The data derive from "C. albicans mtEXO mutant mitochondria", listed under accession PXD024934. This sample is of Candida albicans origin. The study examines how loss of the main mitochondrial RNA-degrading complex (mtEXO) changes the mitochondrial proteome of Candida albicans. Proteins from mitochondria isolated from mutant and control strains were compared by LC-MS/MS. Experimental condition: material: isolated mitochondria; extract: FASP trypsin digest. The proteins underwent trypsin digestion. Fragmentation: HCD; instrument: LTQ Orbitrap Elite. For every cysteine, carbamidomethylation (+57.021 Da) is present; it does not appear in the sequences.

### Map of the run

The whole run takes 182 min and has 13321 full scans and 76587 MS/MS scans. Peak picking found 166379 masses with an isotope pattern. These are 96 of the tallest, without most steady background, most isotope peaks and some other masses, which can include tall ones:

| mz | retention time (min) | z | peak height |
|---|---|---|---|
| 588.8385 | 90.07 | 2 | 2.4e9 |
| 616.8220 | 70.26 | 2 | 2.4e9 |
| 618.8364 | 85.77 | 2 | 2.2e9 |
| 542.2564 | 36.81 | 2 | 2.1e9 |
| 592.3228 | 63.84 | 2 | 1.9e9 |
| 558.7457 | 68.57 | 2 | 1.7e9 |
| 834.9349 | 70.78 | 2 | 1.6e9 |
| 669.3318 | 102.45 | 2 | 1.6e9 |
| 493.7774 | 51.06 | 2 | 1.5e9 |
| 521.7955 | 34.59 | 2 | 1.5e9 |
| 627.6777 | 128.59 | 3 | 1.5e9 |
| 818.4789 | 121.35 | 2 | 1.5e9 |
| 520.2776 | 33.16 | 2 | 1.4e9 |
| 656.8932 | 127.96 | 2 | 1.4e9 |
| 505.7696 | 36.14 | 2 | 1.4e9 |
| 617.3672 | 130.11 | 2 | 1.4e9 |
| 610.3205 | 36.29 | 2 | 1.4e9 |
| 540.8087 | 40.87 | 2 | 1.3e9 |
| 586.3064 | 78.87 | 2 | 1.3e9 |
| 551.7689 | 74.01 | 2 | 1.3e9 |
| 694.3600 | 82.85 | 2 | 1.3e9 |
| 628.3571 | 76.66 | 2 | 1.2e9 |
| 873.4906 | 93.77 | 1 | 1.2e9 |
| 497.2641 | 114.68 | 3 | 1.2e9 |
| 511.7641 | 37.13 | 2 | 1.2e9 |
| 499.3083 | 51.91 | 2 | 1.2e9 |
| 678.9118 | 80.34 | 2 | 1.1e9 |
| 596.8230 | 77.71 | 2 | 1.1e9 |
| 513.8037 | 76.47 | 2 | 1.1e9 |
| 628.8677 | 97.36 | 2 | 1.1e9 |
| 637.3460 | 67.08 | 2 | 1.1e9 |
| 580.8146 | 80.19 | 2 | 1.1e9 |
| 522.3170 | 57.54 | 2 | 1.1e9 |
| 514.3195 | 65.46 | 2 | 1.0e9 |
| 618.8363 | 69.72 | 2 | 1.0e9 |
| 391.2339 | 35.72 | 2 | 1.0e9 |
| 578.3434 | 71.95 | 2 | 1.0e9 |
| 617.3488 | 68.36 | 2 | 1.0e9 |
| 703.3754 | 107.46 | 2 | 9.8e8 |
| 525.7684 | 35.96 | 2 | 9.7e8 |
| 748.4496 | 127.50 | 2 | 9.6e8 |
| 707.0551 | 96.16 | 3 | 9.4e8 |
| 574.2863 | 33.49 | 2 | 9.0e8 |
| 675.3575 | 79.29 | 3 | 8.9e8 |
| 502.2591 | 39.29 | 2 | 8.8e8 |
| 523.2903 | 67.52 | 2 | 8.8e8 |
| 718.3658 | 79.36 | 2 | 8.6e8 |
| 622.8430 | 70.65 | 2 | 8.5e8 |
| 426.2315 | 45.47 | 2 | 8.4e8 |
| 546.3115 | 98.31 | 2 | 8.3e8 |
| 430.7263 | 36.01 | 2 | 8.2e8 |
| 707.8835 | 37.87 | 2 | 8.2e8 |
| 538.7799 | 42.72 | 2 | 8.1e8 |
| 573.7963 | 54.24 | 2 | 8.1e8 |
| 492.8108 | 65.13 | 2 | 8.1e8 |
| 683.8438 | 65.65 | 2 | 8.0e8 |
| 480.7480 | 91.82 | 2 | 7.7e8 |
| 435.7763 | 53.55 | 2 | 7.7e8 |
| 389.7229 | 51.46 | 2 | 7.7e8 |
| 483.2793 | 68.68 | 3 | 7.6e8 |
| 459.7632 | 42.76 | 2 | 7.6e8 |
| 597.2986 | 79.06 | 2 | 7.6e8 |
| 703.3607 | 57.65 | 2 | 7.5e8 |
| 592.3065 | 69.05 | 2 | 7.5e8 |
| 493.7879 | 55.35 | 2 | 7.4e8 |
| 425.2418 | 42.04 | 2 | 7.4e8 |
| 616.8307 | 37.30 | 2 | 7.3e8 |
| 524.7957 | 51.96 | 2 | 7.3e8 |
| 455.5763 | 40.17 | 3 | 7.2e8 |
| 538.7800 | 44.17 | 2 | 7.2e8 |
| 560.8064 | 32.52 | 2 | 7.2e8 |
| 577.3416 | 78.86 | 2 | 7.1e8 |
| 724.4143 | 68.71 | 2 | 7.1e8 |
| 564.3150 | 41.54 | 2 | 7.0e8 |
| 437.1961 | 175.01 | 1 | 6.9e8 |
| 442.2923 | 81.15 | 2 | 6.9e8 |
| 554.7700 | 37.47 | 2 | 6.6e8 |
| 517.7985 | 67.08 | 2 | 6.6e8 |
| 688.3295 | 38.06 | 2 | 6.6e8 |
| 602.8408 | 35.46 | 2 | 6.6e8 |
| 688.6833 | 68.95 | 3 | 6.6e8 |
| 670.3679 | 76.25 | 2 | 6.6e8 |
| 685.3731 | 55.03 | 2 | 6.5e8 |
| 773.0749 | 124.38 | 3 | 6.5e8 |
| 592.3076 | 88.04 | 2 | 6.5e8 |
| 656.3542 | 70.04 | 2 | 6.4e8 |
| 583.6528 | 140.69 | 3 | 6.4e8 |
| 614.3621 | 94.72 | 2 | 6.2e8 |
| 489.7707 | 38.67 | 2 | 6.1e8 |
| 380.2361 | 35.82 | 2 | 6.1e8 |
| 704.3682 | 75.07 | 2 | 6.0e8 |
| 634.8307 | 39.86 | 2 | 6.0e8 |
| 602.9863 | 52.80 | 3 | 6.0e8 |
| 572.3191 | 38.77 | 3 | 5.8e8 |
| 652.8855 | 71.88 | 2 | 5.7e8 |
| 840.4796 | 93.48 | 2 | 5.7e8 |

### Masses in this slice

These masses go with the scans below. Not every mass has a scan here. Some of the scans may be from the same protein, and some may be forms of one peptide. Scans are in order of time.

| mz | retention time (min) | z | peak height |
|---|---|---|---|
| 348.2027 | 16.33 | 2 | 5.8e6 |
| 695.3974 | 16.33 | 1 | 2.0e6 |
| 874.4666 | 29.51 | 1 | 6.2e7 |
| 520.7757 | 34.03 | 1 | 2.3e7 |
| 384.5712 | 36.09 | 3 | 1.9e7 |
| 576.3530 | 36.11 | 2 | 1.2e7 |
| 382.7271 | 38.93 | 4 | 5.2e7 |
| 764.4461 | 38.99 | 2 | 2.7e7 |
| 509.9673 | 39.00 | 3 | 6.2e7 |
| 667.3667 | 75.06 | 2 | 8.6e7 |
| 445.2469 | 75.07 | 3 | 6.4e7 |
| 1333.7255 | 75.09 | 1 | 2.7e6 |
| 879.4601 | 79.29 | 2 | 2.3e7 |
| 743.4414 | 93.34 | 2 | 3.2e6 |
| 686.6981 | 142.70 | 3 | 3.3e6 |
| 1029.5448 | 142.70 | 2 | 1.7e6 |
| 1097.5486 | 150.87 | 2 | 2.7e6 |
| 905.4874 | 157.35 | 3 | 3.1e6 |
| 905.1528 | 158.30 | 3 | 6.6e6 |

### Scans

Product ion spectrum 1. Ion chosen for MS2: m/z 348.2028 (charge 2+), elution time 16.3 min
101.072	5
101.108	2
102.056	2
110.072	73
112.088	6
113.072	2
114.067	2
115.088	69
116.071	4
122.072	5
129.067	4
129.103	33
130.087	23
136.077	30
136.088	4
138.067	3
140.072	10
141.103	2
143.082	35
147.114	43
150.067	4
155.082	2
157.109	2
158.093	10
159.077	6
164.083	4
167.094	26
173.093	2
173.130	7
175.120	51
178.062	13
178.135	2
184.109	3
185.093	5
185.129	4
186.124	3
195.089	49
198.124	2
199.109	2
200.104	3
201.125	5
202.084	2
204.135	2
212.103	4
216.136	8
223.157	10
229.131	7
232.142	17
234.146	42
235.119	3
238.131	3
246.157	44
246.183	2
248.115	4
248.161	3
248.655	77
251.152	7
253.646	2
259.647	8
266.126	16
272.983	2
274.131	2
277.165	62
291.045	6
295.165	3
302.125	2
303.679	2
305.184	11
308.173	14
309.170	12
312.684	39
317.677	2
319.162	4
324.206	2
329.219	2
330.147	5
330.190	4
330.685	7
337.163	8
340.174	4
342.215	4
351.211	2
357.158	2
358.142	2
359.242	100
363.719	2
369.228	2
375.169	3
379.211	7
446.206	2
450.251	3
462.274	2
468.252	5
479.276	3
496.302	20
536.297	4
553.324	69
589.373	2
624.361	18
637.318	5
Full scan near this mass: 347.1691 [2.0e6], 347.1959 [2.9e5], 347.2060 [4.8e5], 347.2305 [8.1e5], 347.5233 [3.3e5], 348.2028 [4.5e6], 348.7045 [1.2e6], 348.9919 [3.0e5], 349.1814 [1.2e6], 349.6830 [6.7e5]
Peptide: AAGHIAR
P(correct): 99%
Peaks accounted for: y1 +R at 175.120; y2 +A at 246.157; y3 +I at 359.242; y4 +H at 496.302; y4^2+ at 248.655; y5 +G at 553.324; y5^2+ at 277.165; y6 +A at 624.361; y6^2+ at 312.684; b2 +AA at 143.082; b3 +G at 200.104; b4 +H at 337.163; b5 +I at 450.251; y1-H2O at 157.109; y1-NH3 at 158.093; y2-NH3 at 229.131; y3-NH3 at 342.215; y4-NH3 at 479.276; y5-NH3 at 536.297; a2 at 115.088; a4 at 309.170; internal-AG-CO at 101.072; internal-AG at 129.067; internal-GH-CO at 167.094; internal-IA at 185.129; internal-GH at 195.089; internal-HI-CO at 223.157; internal-HI at 251.152; internal-AGH at 266.126; internal-GHI at 308.173; internal-AGHI at 379.211; imm. H at 110.072; imm. R-NH3 at 112.088

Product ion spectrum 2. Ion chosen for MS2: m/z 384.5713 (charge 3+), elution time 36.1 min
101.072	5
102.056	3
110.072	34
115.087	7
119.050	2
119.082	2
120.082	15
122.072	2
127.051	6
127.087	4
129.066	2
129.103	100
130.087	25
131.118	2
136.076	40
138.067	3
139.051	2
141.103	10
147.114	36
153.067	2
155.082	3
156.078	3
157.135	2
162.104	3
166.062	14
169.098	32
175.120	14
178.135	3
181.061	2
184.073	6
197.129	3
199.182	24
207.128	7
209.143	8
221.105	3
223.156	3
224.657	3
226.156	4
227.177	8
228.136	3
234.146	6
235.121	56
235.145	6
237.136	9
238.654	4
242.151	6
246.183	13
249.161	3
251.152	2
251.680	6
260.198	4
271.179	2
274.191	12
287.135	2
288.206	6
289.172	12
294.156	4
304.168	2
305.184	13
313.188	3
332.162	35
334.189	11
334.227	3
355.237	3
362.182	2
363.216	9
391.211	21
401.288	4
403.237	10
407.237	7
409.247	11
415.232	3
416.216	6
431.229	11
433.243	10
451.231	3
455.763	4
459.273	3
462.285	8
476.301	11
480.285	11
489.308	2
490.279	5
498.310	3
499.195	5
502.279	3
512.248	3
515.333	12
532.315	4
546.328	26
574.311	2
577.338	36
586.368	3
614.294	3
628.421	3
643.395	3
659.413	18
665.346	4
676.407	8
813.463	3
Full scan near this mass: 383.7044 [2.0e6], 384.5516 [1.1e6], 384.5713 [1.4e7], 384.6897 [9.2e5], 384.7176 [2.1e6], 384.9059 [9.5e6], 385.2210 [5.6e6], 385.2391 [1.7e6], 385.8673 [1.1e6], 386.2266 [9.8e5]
Peptide: IKPHVPAYVK
P(correct): 99%
Peaks accounted for: y1 +K at 147.114; y2 +V at 246.183; y3 +Y at 409.247; y4 +A at 480.285; y5 +P at 577.338; y5^2+ at 289.172; y6 +V at 676.407; y7 +H at 813.463; y7^2+ at 407.237; y8^2+ +P at 455.763; b4 at 476.301; b4^2+ at 238.654; y1-H2O at 129.103; y1-NH3 at 130.087; b4-NH3 at 459.273; internal-PAY at 332.162; internal-PHV at 334.189; internal-KPH at 363.216; internal-VPAY at 431.229; internal-KPHV at 462.285; internal-PHVPA at 502.279; internal-PHVPAY at 665.346; imm. H at 110.072; imm. Y at 136.076

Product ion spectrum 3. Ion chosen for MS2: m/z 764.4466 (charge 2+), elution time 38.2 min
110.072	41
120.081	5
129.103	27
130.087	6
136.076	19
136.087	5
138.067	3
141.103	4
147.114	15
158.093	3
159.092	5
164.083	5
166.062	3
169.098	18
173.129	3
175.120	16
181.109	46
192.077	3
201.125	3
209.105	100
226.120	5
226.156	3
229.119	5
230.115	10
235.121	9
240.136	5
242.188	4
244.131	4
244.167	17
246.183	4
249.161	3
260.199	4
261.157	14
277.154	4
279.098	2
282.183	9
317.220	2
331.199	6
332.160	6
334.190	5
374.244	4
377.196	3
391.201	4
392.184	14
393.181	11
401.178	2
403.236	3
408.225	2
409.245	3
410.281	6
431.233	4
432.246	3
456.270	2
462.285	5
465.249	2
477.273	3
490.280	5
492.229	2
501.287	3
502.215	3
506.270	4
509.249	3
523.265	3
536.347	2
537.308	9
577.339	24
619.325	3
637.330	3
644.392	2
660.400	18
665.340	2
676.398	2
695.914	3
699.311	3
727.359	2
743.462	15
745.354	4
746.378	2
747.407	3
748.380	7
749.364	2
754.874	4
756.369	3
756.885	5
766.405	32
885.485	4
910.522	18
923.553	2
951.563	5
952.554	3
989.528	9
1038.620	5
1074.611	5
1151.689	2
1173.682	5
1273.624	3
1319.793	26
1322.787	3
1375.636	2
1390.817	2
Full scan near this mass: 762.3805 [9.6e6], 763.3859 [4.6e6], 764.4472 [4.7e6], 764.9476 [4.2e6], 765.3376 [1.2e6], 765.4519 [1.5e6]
Relative to scan 2, the neutral mass is about 376.19 Da heavier. Shared peaks include that scan's y1, y2, y3, y5 and y6.
Peptide: HAPAIKPHVPAYVK
P(correct): 99%
Peaks accounted for: y1 +K at 147.114; y2 +V at 246.183; y3 +Y at 409.245; y5 +PA at 577.339; y6 +V at 676.398; y8 +PH at 910.522; y9 +K at 1038.620; y10 +I at 1151.689; y12 +PA at 1319.793; y12^2+ at 660.400; y13 +A at 1390.817; y13^2+ at 695.914; b2 +HA at 209.105; b4 +PA at 377.196; b5 +I at 490.280; b9 at 951.563; y1-H2O at 129.103; y1-NH3 at 130.087; a2 at 181.109; a5 at 462.285; internal-AP-CO at 141.103; internal-AP at 169.098; internal-KP at 226.156; internal-PH at 235.121; internal-APA at 240.136; internal-IK at 242.188; internal-PAI at 282.183; internal-PAY at 332.160; internal-PHV at 334.190; internal-PAIK at 410.281; internal-VPAY at 431.233; internal-PAIKPH at 644.392; internal-PHVPAY at 665.340; imm. H at 110.072; imm. Y at 136.076

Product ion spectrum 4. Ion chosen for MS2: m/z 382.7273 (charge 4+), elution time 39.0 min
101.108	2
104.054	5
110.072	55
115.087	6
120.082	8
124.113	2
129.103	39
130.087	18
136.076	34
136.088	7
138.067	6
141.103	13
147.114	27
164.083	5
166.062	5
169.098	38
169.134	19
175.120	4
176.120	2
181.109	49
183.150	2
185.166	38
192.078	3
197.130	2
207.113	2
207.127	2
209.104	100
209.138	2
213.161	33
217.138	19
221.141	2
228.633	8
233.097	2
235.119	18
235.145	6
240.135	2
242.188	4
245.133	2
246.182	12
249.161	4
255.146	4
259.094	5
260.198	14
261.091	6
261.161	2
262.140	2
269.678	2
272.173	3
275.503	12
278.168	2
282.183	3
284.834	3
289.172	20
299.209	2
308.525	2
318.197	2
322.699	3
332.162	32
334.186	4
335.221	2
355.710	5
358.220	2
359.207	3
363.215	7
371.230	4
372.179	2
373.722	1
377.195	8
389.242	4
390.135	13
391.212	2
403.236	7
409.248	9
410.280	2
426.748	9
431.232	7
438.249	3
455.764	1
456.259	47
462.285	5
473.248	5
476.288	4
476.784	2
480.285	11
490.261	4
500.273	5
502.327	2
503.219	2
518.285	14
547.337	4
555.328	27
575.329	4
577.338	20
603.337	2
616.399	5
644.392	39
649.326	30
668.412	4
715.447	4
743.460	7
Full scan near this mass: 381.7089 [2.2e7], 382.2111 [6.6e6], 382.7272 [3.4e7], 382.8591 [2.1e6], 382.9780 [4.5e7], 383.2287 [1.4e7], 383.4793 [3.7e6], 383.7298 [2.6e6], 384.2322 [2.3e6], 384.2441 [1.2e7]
Same neutral mass as scan 3, in a different charge state. Recurring here: scan 3's b2, b4, y1, y2, y3 and y5.
Peptide: HAPAIKPHVPAYVK
P(correct): 99%
Peaks accounted for: y1 +K at 147.114; y2 +V at 246.182; y3 +Y at 409.248; y4 +A at 480.285; y5 +P at 577.338; y5^2+ at 289.172; y8^2+ +PHV at 455.764; b2 +HA at 209.104; b4 +PA at 377.195; b7^2+ +IKP at 358.220; b8^2+ +H at 426.748; b8^3+ at 284.834; y1-H2O at 129.103; y1-NH3 at 130.087; a2 at 181.109; internal-APA at 240.135; internal-PAI at 282.183; internal-PAY at 332.162; internal-KPH at 363.215; internal-PAIK at 410.280; internal-VPAY at 431.232; internal-KPHV at 462.285; internal-PAIKPH at 644.392; imm. K at 101.108; imm. H at 110.072; imm. Y at 136.076

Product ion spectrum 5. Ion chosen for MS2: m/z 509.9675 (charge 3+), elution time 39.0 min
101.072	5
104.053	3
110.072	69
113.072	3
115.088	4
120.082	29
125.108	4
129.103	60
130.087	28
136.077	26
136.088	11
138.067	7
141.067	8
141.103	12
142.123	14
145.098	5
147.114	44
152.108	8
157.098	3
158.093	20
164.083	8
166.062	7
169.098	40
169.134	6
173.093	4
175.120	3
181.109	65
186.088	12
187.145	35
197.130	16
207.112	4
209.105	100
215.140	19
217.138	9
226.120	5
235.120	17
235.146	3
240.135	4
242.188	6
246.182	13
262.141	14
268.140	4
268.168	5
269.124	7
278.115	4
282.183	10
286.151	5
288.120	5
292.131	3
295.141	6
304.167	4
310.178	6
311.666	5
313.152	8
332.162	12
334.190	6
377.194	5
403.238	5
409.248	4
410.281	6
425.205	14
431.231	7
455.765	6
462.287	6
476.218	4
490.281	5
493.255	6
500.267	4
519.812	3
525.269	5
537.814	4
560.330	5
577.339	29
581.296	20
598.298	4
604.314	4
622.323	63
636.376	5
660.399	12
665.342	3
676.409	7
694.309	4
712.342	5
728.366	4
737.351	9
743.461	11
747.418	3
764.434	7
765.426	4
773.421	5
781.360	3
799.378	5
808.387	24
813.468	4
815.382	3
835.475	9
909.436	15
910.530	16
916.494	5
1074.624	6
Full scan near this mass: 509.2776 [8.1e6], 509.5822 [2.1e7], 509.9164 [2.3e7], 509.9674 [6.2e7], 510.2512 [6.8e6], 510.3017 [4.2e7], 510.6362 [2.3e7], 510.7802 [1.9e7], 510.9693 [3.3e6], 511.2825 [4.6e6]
The same neutral mass as scan 4, in a different charge state and at about the same time. Recurring here: scan 4's b2, b4, y1, y2, y3, y5 and y8^2+.
Peptide: HAPAIKPHVPAYVK
P(correct): 99%
Peaks accounted for: y1 +K at 147.114; y2 +V at 246.182; y3 +Y at 409.248; y5 +PA at 577.339; y6 +V at 676.409; y7 +H at 813.468; y8^2+ +P at 455.765; y9^2+ +K at 519.812; y12^2+ +PAI at 660.399; b2 +HA at 209.105; b4 +PA at 377.194; b5 +I at 490.281; b11^2+ at 560.330; y1-H2O at 129.103; y1-NH3 at 130.087; a2 at 181.109; a5 at 462.287; internal-APA at 240.135; internal-VPA at 268.168; internal-PAI at 282.183; internal-PAY at 332.162; internal-PHV at 334.190; internal-PAIK at 410.281; internal-VPAY at 431.231; internal-PHVPAY at 665.342; imm. H at 110.072; imm. Y at 136.077

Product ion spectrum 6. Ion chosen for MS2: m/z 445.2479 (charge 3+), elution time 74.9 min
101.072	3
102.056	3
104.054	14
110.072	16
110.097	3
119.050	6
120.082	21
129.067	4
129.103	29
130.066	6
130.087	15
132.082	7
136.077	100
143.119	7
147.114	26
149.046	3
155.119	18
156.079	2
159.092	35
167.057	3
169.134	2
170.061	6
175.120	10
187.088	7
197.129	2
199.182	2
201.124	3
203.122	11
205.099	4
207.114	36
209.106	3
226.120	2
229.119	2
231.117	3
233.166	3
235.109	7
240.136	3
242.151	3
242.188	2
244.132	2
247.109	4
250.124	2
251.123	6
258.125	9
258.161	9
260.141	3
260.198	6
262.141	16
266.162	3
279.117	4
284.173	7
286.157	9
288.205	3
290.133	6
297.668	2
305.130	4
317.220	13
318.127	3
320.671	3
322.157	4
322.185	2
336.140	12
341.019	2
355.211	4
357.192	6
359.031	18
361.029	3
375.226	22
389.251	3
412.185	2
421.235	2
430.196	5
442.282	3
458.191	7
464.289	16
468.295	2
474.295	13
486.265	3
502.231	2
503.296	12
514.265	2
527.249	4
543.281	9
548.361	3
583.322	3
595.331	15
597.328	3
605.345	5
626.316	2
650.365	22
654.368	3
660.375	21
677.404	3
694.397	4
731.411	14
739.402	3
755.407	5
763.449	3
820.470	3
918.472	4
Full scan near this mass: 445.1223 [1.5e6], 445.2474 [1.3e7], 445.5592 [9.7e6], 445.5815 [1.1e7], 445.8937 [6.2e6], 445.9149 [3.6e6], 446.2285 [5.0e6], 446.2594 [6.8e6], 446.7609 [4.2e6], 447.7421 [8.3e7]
Peptide: IKEDGPVMFGLK
P(correct): 99%
Peaks accounted for: y1 +K at 147.114; y2 +L at 260.198; y3 +G at 317.220; y4 +F at 464.289; y5 +M at 595.331; y6 +V at 694.397; b2 +IK at 242.188; b5 +EDG at 543.281; b6^2+ +P at 320.671; b7 +V at 739.402; y1-H2O at 129.103; y1-NH3 at 130.087; imm. E at 102.056; imm. M at 104.054; imm. F at 120.082

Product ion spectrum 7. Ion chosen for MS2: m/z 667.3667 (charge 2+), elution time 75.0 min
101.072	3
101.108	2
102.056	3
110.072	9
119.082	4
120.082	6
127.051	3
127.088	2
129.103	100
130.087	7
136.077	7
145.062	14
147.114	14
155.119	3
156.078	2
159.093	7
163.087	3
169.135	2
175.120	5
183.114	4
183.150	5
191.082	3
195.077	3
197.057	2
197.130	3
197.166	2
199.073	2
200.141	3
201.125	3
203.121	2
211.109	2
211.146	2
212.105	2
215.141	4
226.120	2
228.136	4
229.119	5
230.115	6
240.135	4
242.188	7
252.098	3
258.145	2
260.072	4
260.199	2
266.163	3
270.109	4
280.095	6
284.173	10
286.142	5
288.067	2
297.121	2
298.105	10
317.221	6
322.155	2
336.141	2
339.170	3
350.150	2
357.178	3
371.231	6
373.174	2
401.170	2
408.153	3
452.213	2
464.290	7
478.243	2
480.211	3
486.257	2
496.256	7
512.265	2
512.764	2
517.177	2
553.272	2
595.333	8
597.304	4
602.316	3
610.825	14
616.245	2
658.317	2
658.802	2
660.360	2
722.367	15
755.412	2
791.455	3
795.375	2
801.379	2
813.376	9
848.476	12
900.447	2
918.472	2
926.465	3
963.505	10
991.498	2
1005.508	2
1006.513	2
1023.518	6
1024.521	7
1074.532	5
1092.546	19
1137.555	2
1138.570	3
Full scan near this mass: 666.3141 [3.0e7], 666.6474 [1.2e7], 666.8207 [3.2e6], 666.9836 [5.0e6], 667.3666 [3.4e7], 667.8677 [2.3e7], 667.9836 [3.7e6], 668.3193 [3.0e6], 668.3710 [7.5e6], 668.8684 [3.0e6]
The same neutral mass as scan 6, in a different charge state and at about the same time. Shared peaks include scan 6's b2, y1, y2, y3, y4 and y5.
Peptide: IKEDGPVMFGLK
P(correct): 99%
Peaks accounted for: y1 +K at 147.114; y2 +L at 260.199; y3 +G at 317.221; y4 +F at 464.290; y5 +M at 595.333; y7 +PV at 791.455; y8 +G at 848.476; y9 +D at 963.505; y10 +E at 1092.546; y11^2+ +K at 610.825; b2 +IK at 242.188; b3 +E at 371.231; b4 +D at 486.257; b10 at 1074.532; y1-H2O at 129.103; y1-NH3 at 130.087; y11-NH3^2+ at 602.316; internal-DGP at 270.109; internal-MFG at 336.141; internal-KED at 373.174; imm. K at 101.108; imm. E at 102.056; imm. F at 120.082

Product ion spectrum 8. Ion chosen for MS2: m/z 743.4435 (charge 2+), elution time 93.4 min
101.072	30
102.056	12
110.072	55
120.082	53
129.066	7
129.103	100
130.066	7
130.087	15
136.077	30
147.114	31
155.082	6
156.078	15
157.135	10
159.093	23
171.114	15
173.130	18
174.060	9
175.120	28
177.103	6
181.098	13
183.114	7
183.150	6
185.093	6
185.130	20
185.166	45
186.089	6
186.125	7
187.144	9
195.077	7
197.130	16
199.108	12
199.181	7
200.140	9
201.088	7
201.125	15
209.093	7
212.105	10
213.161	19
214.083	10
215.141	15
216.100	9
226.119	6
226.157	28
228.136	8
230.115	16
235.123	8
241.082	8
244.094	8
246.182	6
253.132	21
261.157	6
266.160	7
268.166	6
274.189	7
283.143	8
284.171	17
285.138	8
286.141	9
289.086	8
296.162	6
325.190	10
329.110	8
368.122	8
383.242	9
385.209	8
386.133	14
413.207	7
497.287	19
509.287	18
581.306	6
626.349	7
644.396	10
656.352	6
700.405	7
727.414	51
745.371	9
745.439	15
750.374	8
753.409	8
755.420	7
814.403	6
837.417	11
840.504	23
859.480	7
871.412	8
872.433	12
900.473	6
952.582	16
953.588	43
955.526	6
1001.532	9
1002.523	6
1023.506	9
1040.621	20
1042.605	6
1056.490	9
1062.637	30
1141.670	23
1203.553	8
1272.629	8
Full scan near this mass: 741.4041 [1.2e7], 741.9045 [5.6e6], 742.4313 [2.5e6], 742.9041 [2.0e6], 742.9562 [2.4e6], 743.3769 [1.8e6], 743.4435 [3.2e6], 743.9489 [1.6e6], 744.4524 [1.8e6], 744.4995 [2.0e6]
Peptide: ITQTSILPLNEVR isolated at M+2
P(correct): 90%
Peaks accounted for: y1 +R at 175.120; y2 +V at 274.189; y6 at 727.414; y7 +L at 840.504; y8 +I at 953.588; y9 +S at 1040.621; y10 +T at 1141.670; b2 +IT at 215.141; b2-H2O at 197.130; b3-H2O at 325.190; b6-H2O at 626.349; a2 at 187.144; imm. Q at 101.072; imm. E at 102.056

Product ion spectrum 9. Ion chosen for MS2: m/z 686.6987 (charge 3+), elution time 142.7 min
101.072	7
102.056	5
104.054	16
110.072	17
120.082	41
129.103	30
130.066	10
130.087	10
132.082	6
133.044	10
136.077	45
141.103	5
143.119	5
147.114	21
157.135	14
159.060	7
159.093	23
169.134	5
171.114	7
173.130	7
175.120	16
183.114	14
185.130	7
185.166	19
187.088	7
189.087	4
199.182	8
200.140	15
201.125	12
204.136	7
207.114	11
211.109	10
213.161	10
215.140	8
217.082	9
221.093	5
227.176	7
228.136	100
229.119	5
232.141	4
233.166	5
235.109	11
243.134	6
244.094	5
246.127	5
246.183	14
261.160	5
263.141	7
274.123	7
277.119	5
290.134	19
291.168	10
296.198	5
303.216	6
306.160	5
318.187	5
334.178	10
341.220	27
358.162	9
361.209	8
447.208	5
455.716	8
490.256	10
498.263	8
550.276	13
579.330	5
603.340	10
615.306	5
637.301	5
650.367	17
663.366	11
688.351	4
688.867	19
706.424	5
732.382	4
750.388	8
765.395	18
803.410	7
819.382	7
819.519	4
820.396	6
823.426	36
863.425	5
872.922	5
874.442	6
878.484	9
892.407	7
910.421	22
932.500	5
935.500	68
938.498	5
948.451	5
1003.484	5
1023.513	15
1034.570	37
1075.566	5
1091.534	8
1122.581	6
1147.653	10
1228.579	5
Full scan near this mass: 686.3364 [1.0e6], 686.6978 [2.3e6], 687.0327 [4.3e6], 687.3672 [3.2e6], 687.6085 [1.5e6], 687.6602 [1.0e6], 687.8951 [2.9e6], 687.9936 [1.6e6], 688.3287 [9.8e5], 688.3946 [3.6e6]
Peptide: LANHNISCLVLGYIEDVK
P(correct): 99%
Peaks accounted for: y1 +K at 147.114; y2 +V at 246.183; y3 +D at 361.209; y4 +E at 490.256; y5 +I at 603.340; y7 +GY at 823.426; b2 +LA at 185.130; b5 +NHN at 550.276; b6 +I at 663.366; b7 +S at 750.388; b8 +C at 910.421; b8^2+ at 455.716; b9 +L at 1023.513; b10 +V at 1122.581; y1-H2O at 129.103; y1-NH3 at 130.087; b7-H2O at 732.382; b8-H2O at 892.407; b8-NH3^2+ at 447.208; a2 at 157.135; internal-LGY at 334.178; internal-IED at 358.162; imm. E at 102.056; imm. H at 110.072; imm. C(cam) at 133.044; imm. Y at 136.077

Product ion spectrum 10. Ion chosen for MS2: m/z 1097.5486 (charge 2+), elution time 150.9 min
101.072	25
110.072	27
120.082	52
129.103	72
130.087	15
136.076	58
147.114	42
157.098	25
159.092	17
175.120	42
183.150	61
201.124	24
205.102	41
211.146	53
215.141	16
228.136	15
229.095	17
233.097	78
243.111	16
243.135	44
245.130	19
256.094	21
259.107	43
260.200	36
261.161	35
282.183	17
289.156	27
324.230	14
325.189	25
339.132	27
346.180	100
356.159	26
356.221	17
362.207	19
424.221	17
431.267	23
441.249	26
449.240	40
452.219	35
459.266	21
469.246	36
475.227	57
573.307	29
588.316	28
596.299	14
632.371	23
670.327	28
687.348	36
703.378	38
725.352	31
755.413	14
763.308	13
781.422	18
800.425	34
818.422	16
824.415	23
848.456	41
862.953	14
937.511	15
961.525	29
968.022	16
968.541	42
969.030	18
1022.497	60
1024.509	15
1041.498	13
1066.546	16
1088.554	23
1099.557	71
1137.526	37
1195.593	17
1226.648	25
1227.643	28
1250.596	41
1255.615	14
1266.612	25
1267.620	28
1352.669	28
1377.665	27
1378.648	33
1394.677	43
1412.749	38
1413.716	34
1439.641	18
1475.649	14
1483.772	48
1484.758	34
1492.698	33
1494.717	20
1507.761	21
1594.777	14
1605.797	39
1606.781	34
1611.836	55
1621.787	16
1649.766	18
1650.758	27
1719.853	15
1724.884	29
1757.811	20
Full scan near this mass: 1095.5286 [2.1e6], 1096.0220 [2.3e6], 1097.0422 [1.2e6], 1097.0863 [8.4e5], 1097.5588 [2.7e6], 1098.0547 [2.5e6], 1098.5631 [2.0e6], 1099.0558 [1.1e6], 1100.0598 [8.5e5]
Peptide: TMLELLNQLDGFDDRGDIK isolated at M+1
P(correct): 80%
Other candidates: TMLELLN(deam)QLDGFDDRGDIK (prob. 5%)
Peaks accounted for, assuming the first: y1 +K at 147.114; y2 +I at 260.200; y6 at 703.378; y9 +GFD at 1022.497; y10 +D at 1137.526; y11 +L at 1250.596; y12 +Q at 1378.648; y13 +N at 1492.698; y14 +L at 1605.797; b2 +TM at 233.097; b3 +L at 346.180; b4 +E at 475.227; b5 +L at 588.316; y1-H2O at 129.103; y1-NH3 at 130.087; a2 at 205.102; parent-NH3^2+ at 1088.554; internal-LEL at 356.221; imm. Q at 101.072; imm. F at 120.082

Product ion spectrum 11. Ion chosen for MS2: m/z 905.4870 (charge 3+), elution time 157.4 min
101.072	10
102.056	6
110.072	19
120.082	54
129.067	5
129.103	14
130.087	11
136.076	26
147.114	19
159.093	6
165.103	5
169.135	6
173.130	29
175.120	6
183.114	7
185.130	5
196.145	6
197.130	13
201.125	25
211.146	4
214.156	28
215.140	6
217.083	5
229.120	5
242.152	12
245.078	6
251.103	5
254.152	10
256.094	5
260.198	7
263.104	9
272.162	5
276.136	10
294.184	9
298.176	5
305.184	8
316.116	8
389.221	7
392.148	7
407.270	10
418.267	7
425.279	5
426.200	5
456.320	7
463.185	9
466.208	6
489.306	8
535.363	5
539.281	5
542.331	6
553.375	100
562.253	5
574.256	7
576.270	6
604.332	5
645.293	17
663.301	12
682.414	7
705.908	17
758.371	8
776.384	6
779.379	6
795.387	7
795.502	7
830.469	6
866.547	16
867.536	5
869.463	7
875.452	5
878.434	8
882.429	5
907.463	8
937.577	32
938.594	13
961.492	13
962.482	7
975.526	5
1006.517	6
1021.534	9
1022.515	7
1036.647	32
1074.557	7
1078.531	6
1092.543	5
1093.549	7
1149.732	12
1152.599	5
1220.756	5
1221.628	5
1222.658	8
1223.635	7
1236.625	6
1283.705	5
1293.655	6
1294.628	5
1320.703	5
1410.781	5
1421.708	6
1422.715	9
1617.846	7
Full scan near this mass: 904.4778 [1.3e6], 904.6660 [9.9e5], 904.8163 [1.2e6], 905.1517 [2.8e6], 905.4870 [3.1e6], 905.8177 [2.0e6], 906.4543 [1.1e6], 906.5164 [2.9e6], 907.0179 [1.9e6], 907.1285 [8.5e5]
Peptide: QIFQIAADHAPSIVFIDEIDAIGTK isolated at M+2
P(correct): 98%
Peaks accounted for: y1 +K at 147.114; y3 +GT at 305.184; y4 +I at 418.267; y5 +A at 489.306; y6 +D at 604.332; y9 +DEI at 961.492; y10 +I at 1074.557; y11 +F at 1221.628; y12 +V at 1320.703; y15 +PSI at 1617.846; y19^2+ at 1006.517; b2 +QI at 242.152; b3 +F at 389.221; y1-H2O at 129.103; y1-NH3 at 130.087; y4-NH3^2+ at 201.125; y18-NH3^2+ at 962.482; y24-H2O^2+ at 1283.705; b8-H2O at 869.463; b10-NH3 at 1078.531; b10-H2O^2+ at 539.281; a1 at 101.072; a2 at 214.156; internal-IGT-H2O at 254.152; internal-IGT at 272.162; internal-PSI at 298.176; imm. E at 102.056; imm. H at 110.072; imm. F at 120.082

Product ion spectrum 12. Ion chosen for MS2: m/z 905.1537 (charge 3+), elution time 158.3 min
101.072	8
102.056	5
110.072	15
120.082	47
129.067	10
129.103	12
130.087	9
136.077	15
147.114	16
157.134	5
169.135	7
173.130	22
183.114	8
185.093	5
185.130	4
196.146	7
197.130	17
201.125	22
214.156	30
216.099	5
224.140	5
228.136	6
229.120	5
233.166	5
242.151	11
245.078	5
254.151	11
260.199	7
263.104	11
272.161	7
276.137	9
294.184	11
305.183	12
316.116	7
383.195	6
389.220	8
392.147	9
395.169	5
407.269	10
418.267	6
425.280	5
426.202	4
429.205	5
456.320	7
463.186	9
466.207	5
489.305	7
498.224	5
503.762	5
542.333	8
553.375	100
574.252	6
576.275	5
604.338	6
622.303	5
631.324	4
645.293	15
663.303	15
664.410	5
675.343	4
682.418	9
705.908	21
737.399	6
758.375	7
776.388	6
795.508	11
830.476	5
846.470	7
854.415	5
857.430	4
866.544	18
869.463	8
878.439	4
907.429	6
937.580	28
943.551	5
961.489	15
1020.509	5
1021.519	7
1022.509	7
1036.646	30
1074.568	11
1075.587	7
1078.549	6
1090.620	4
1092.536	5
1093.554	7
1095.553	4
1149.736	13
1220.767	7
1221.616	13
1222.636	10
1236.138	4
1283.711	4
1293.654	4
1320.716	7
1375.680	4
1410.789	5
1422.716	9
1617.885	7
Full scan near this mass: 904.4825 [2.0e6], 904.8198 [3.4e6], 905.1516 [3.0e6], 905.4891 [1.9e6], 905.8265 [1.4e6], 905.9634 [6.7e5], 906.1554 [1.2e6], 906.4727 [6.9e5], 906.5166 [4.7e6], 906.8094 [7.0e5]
Peptide: QIFQIAADHAPSIVFIDEIDAIGTK isolated at M+1
P(correct): 99%
Peaks accounted for: y1 +K at 147.114; y3 +GT at 305.183; y4 +I at 418.267; y5 +A at 489.305; y6 +D at 604.338; y8 +EI at 846.470; y9 +D at 961.489; y10 +I at 1074.568; y12 +VF at 1320.716; y15 +PSI at 1617.885; y23^2+ at 1236.138; b2 +QI at 242.151; b3 +F at 389.220; b10 at 1095.553; y1-H2O at 129.103; y1-NH3 at 130.087; y4-NH3^2+ at 201.125; y24-H2O^2+ at 1283.711; b2-H2O at 224.140; b8-H2O at 869.463; b9-H2O^2+ at 503.762; b10-NH3 at 1078.549; b12-H2O^2+ at 631.324; b14-H2O^2+ at 737.399; a1 at 101.072; a2 at 214.156; internal-IGT-H2O at 254.151; internal-IGT at 272.161; internal-AADH at 395.169; imm. E at 102.056; imm. H at 110.072; imm. F at 120.082

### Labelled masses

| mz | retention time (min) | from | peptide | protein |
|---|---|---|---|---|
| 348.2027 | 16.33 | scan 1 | AAGHIAR | Uncharacterized protein (A0A1D8PIC2) |
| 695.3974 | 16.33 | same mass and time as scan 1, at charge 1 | AAGHIAR | Uncharacterized protein (A0A1D8PIC2) |
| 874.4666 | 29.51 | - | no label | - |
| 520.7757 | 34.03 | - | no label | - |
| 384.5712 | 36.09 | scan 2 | IKPHVPAYVK | Uncharacterized protein (A0A1D8PIC2) |
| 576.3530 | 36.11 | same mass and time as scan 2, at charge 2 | IKPHVPAYVK | Uncharacterized protein (A0A1D8PIC2) |
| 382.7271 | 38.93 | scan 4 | HAPAIKPHVPAYVK | Uncharacterized protein (A0A1D8PIC2) |
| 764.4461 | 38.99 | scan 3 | HAPAIKPHVPAYVK | Uncharacterized protein (A0A1D8PIC2) |
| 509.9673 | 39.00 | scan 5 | HAPAIKPHVPAYVK | Uncharacterized protein (A0A1D8PIC2) |
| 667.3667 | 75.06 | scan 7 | IKEDGPVMFGLK | Uncharacterized protein (A0A1D8PIC2) |
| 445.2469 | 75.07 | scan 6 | IKEDGPVMFGLK | Uncharacterized protein (A0A1D8PIC2) |
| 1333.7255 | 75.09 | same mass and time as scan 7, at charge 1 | IKEDGPVMFGLK | Uncharacterized protein (A0A1D8PIC2) |
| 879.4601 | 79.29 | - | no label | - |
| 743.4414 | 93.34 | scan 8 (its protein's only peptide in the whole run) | ITQTSILPLNEVR isolated at M+2 | PEA2 (rests on one peptide) |
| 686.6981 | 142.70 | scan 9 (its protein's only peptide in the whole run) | LANHNISCLVLGYIEDVK | PEA2 (rests on one peptide) |
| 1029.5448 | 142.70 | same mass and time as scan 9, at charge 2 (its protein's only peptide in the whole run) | LANHNISCLVLGYIEDVK | PEA2 (rests on one peptide) |
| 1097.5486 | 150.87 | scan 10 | TMLELLNQLDGFDDRGDIK isolated at M+1 (uncertain) | RPT2 |
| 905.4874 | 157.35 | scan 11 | QIFQIAADHAPSIVFIDEIDAIGTK isolated at M+2 | RPT2 |
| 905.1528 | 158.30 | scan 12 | QIFQIAADHAPSIVFIDEIDAIGTK isolated at M+1 | RPT2 |

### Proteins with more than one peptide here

- Scans 1, 2, 3, 4, 5, 6 and 7: 4 peptides of Uncharacterized protein (CAALFM_C208900WA, A0A1D8PIC2). These scans cover residues 2-8, 12-25 and 43-54 of its 60 residues.
- Scans 8 and 9: 2 peptides of Pea2p (PEA2, A0A1D8PEX7). These scans cover residues 173-185 and 256-273 of its 634 residues.
- Scans 10, 11 and 12: 2 peptides of 26S proteasome regulatory subunit 4 homolog (RPT2, A0A1D8PIV7). These scans cover residues 270-294 and 309-327 of its 441 residues.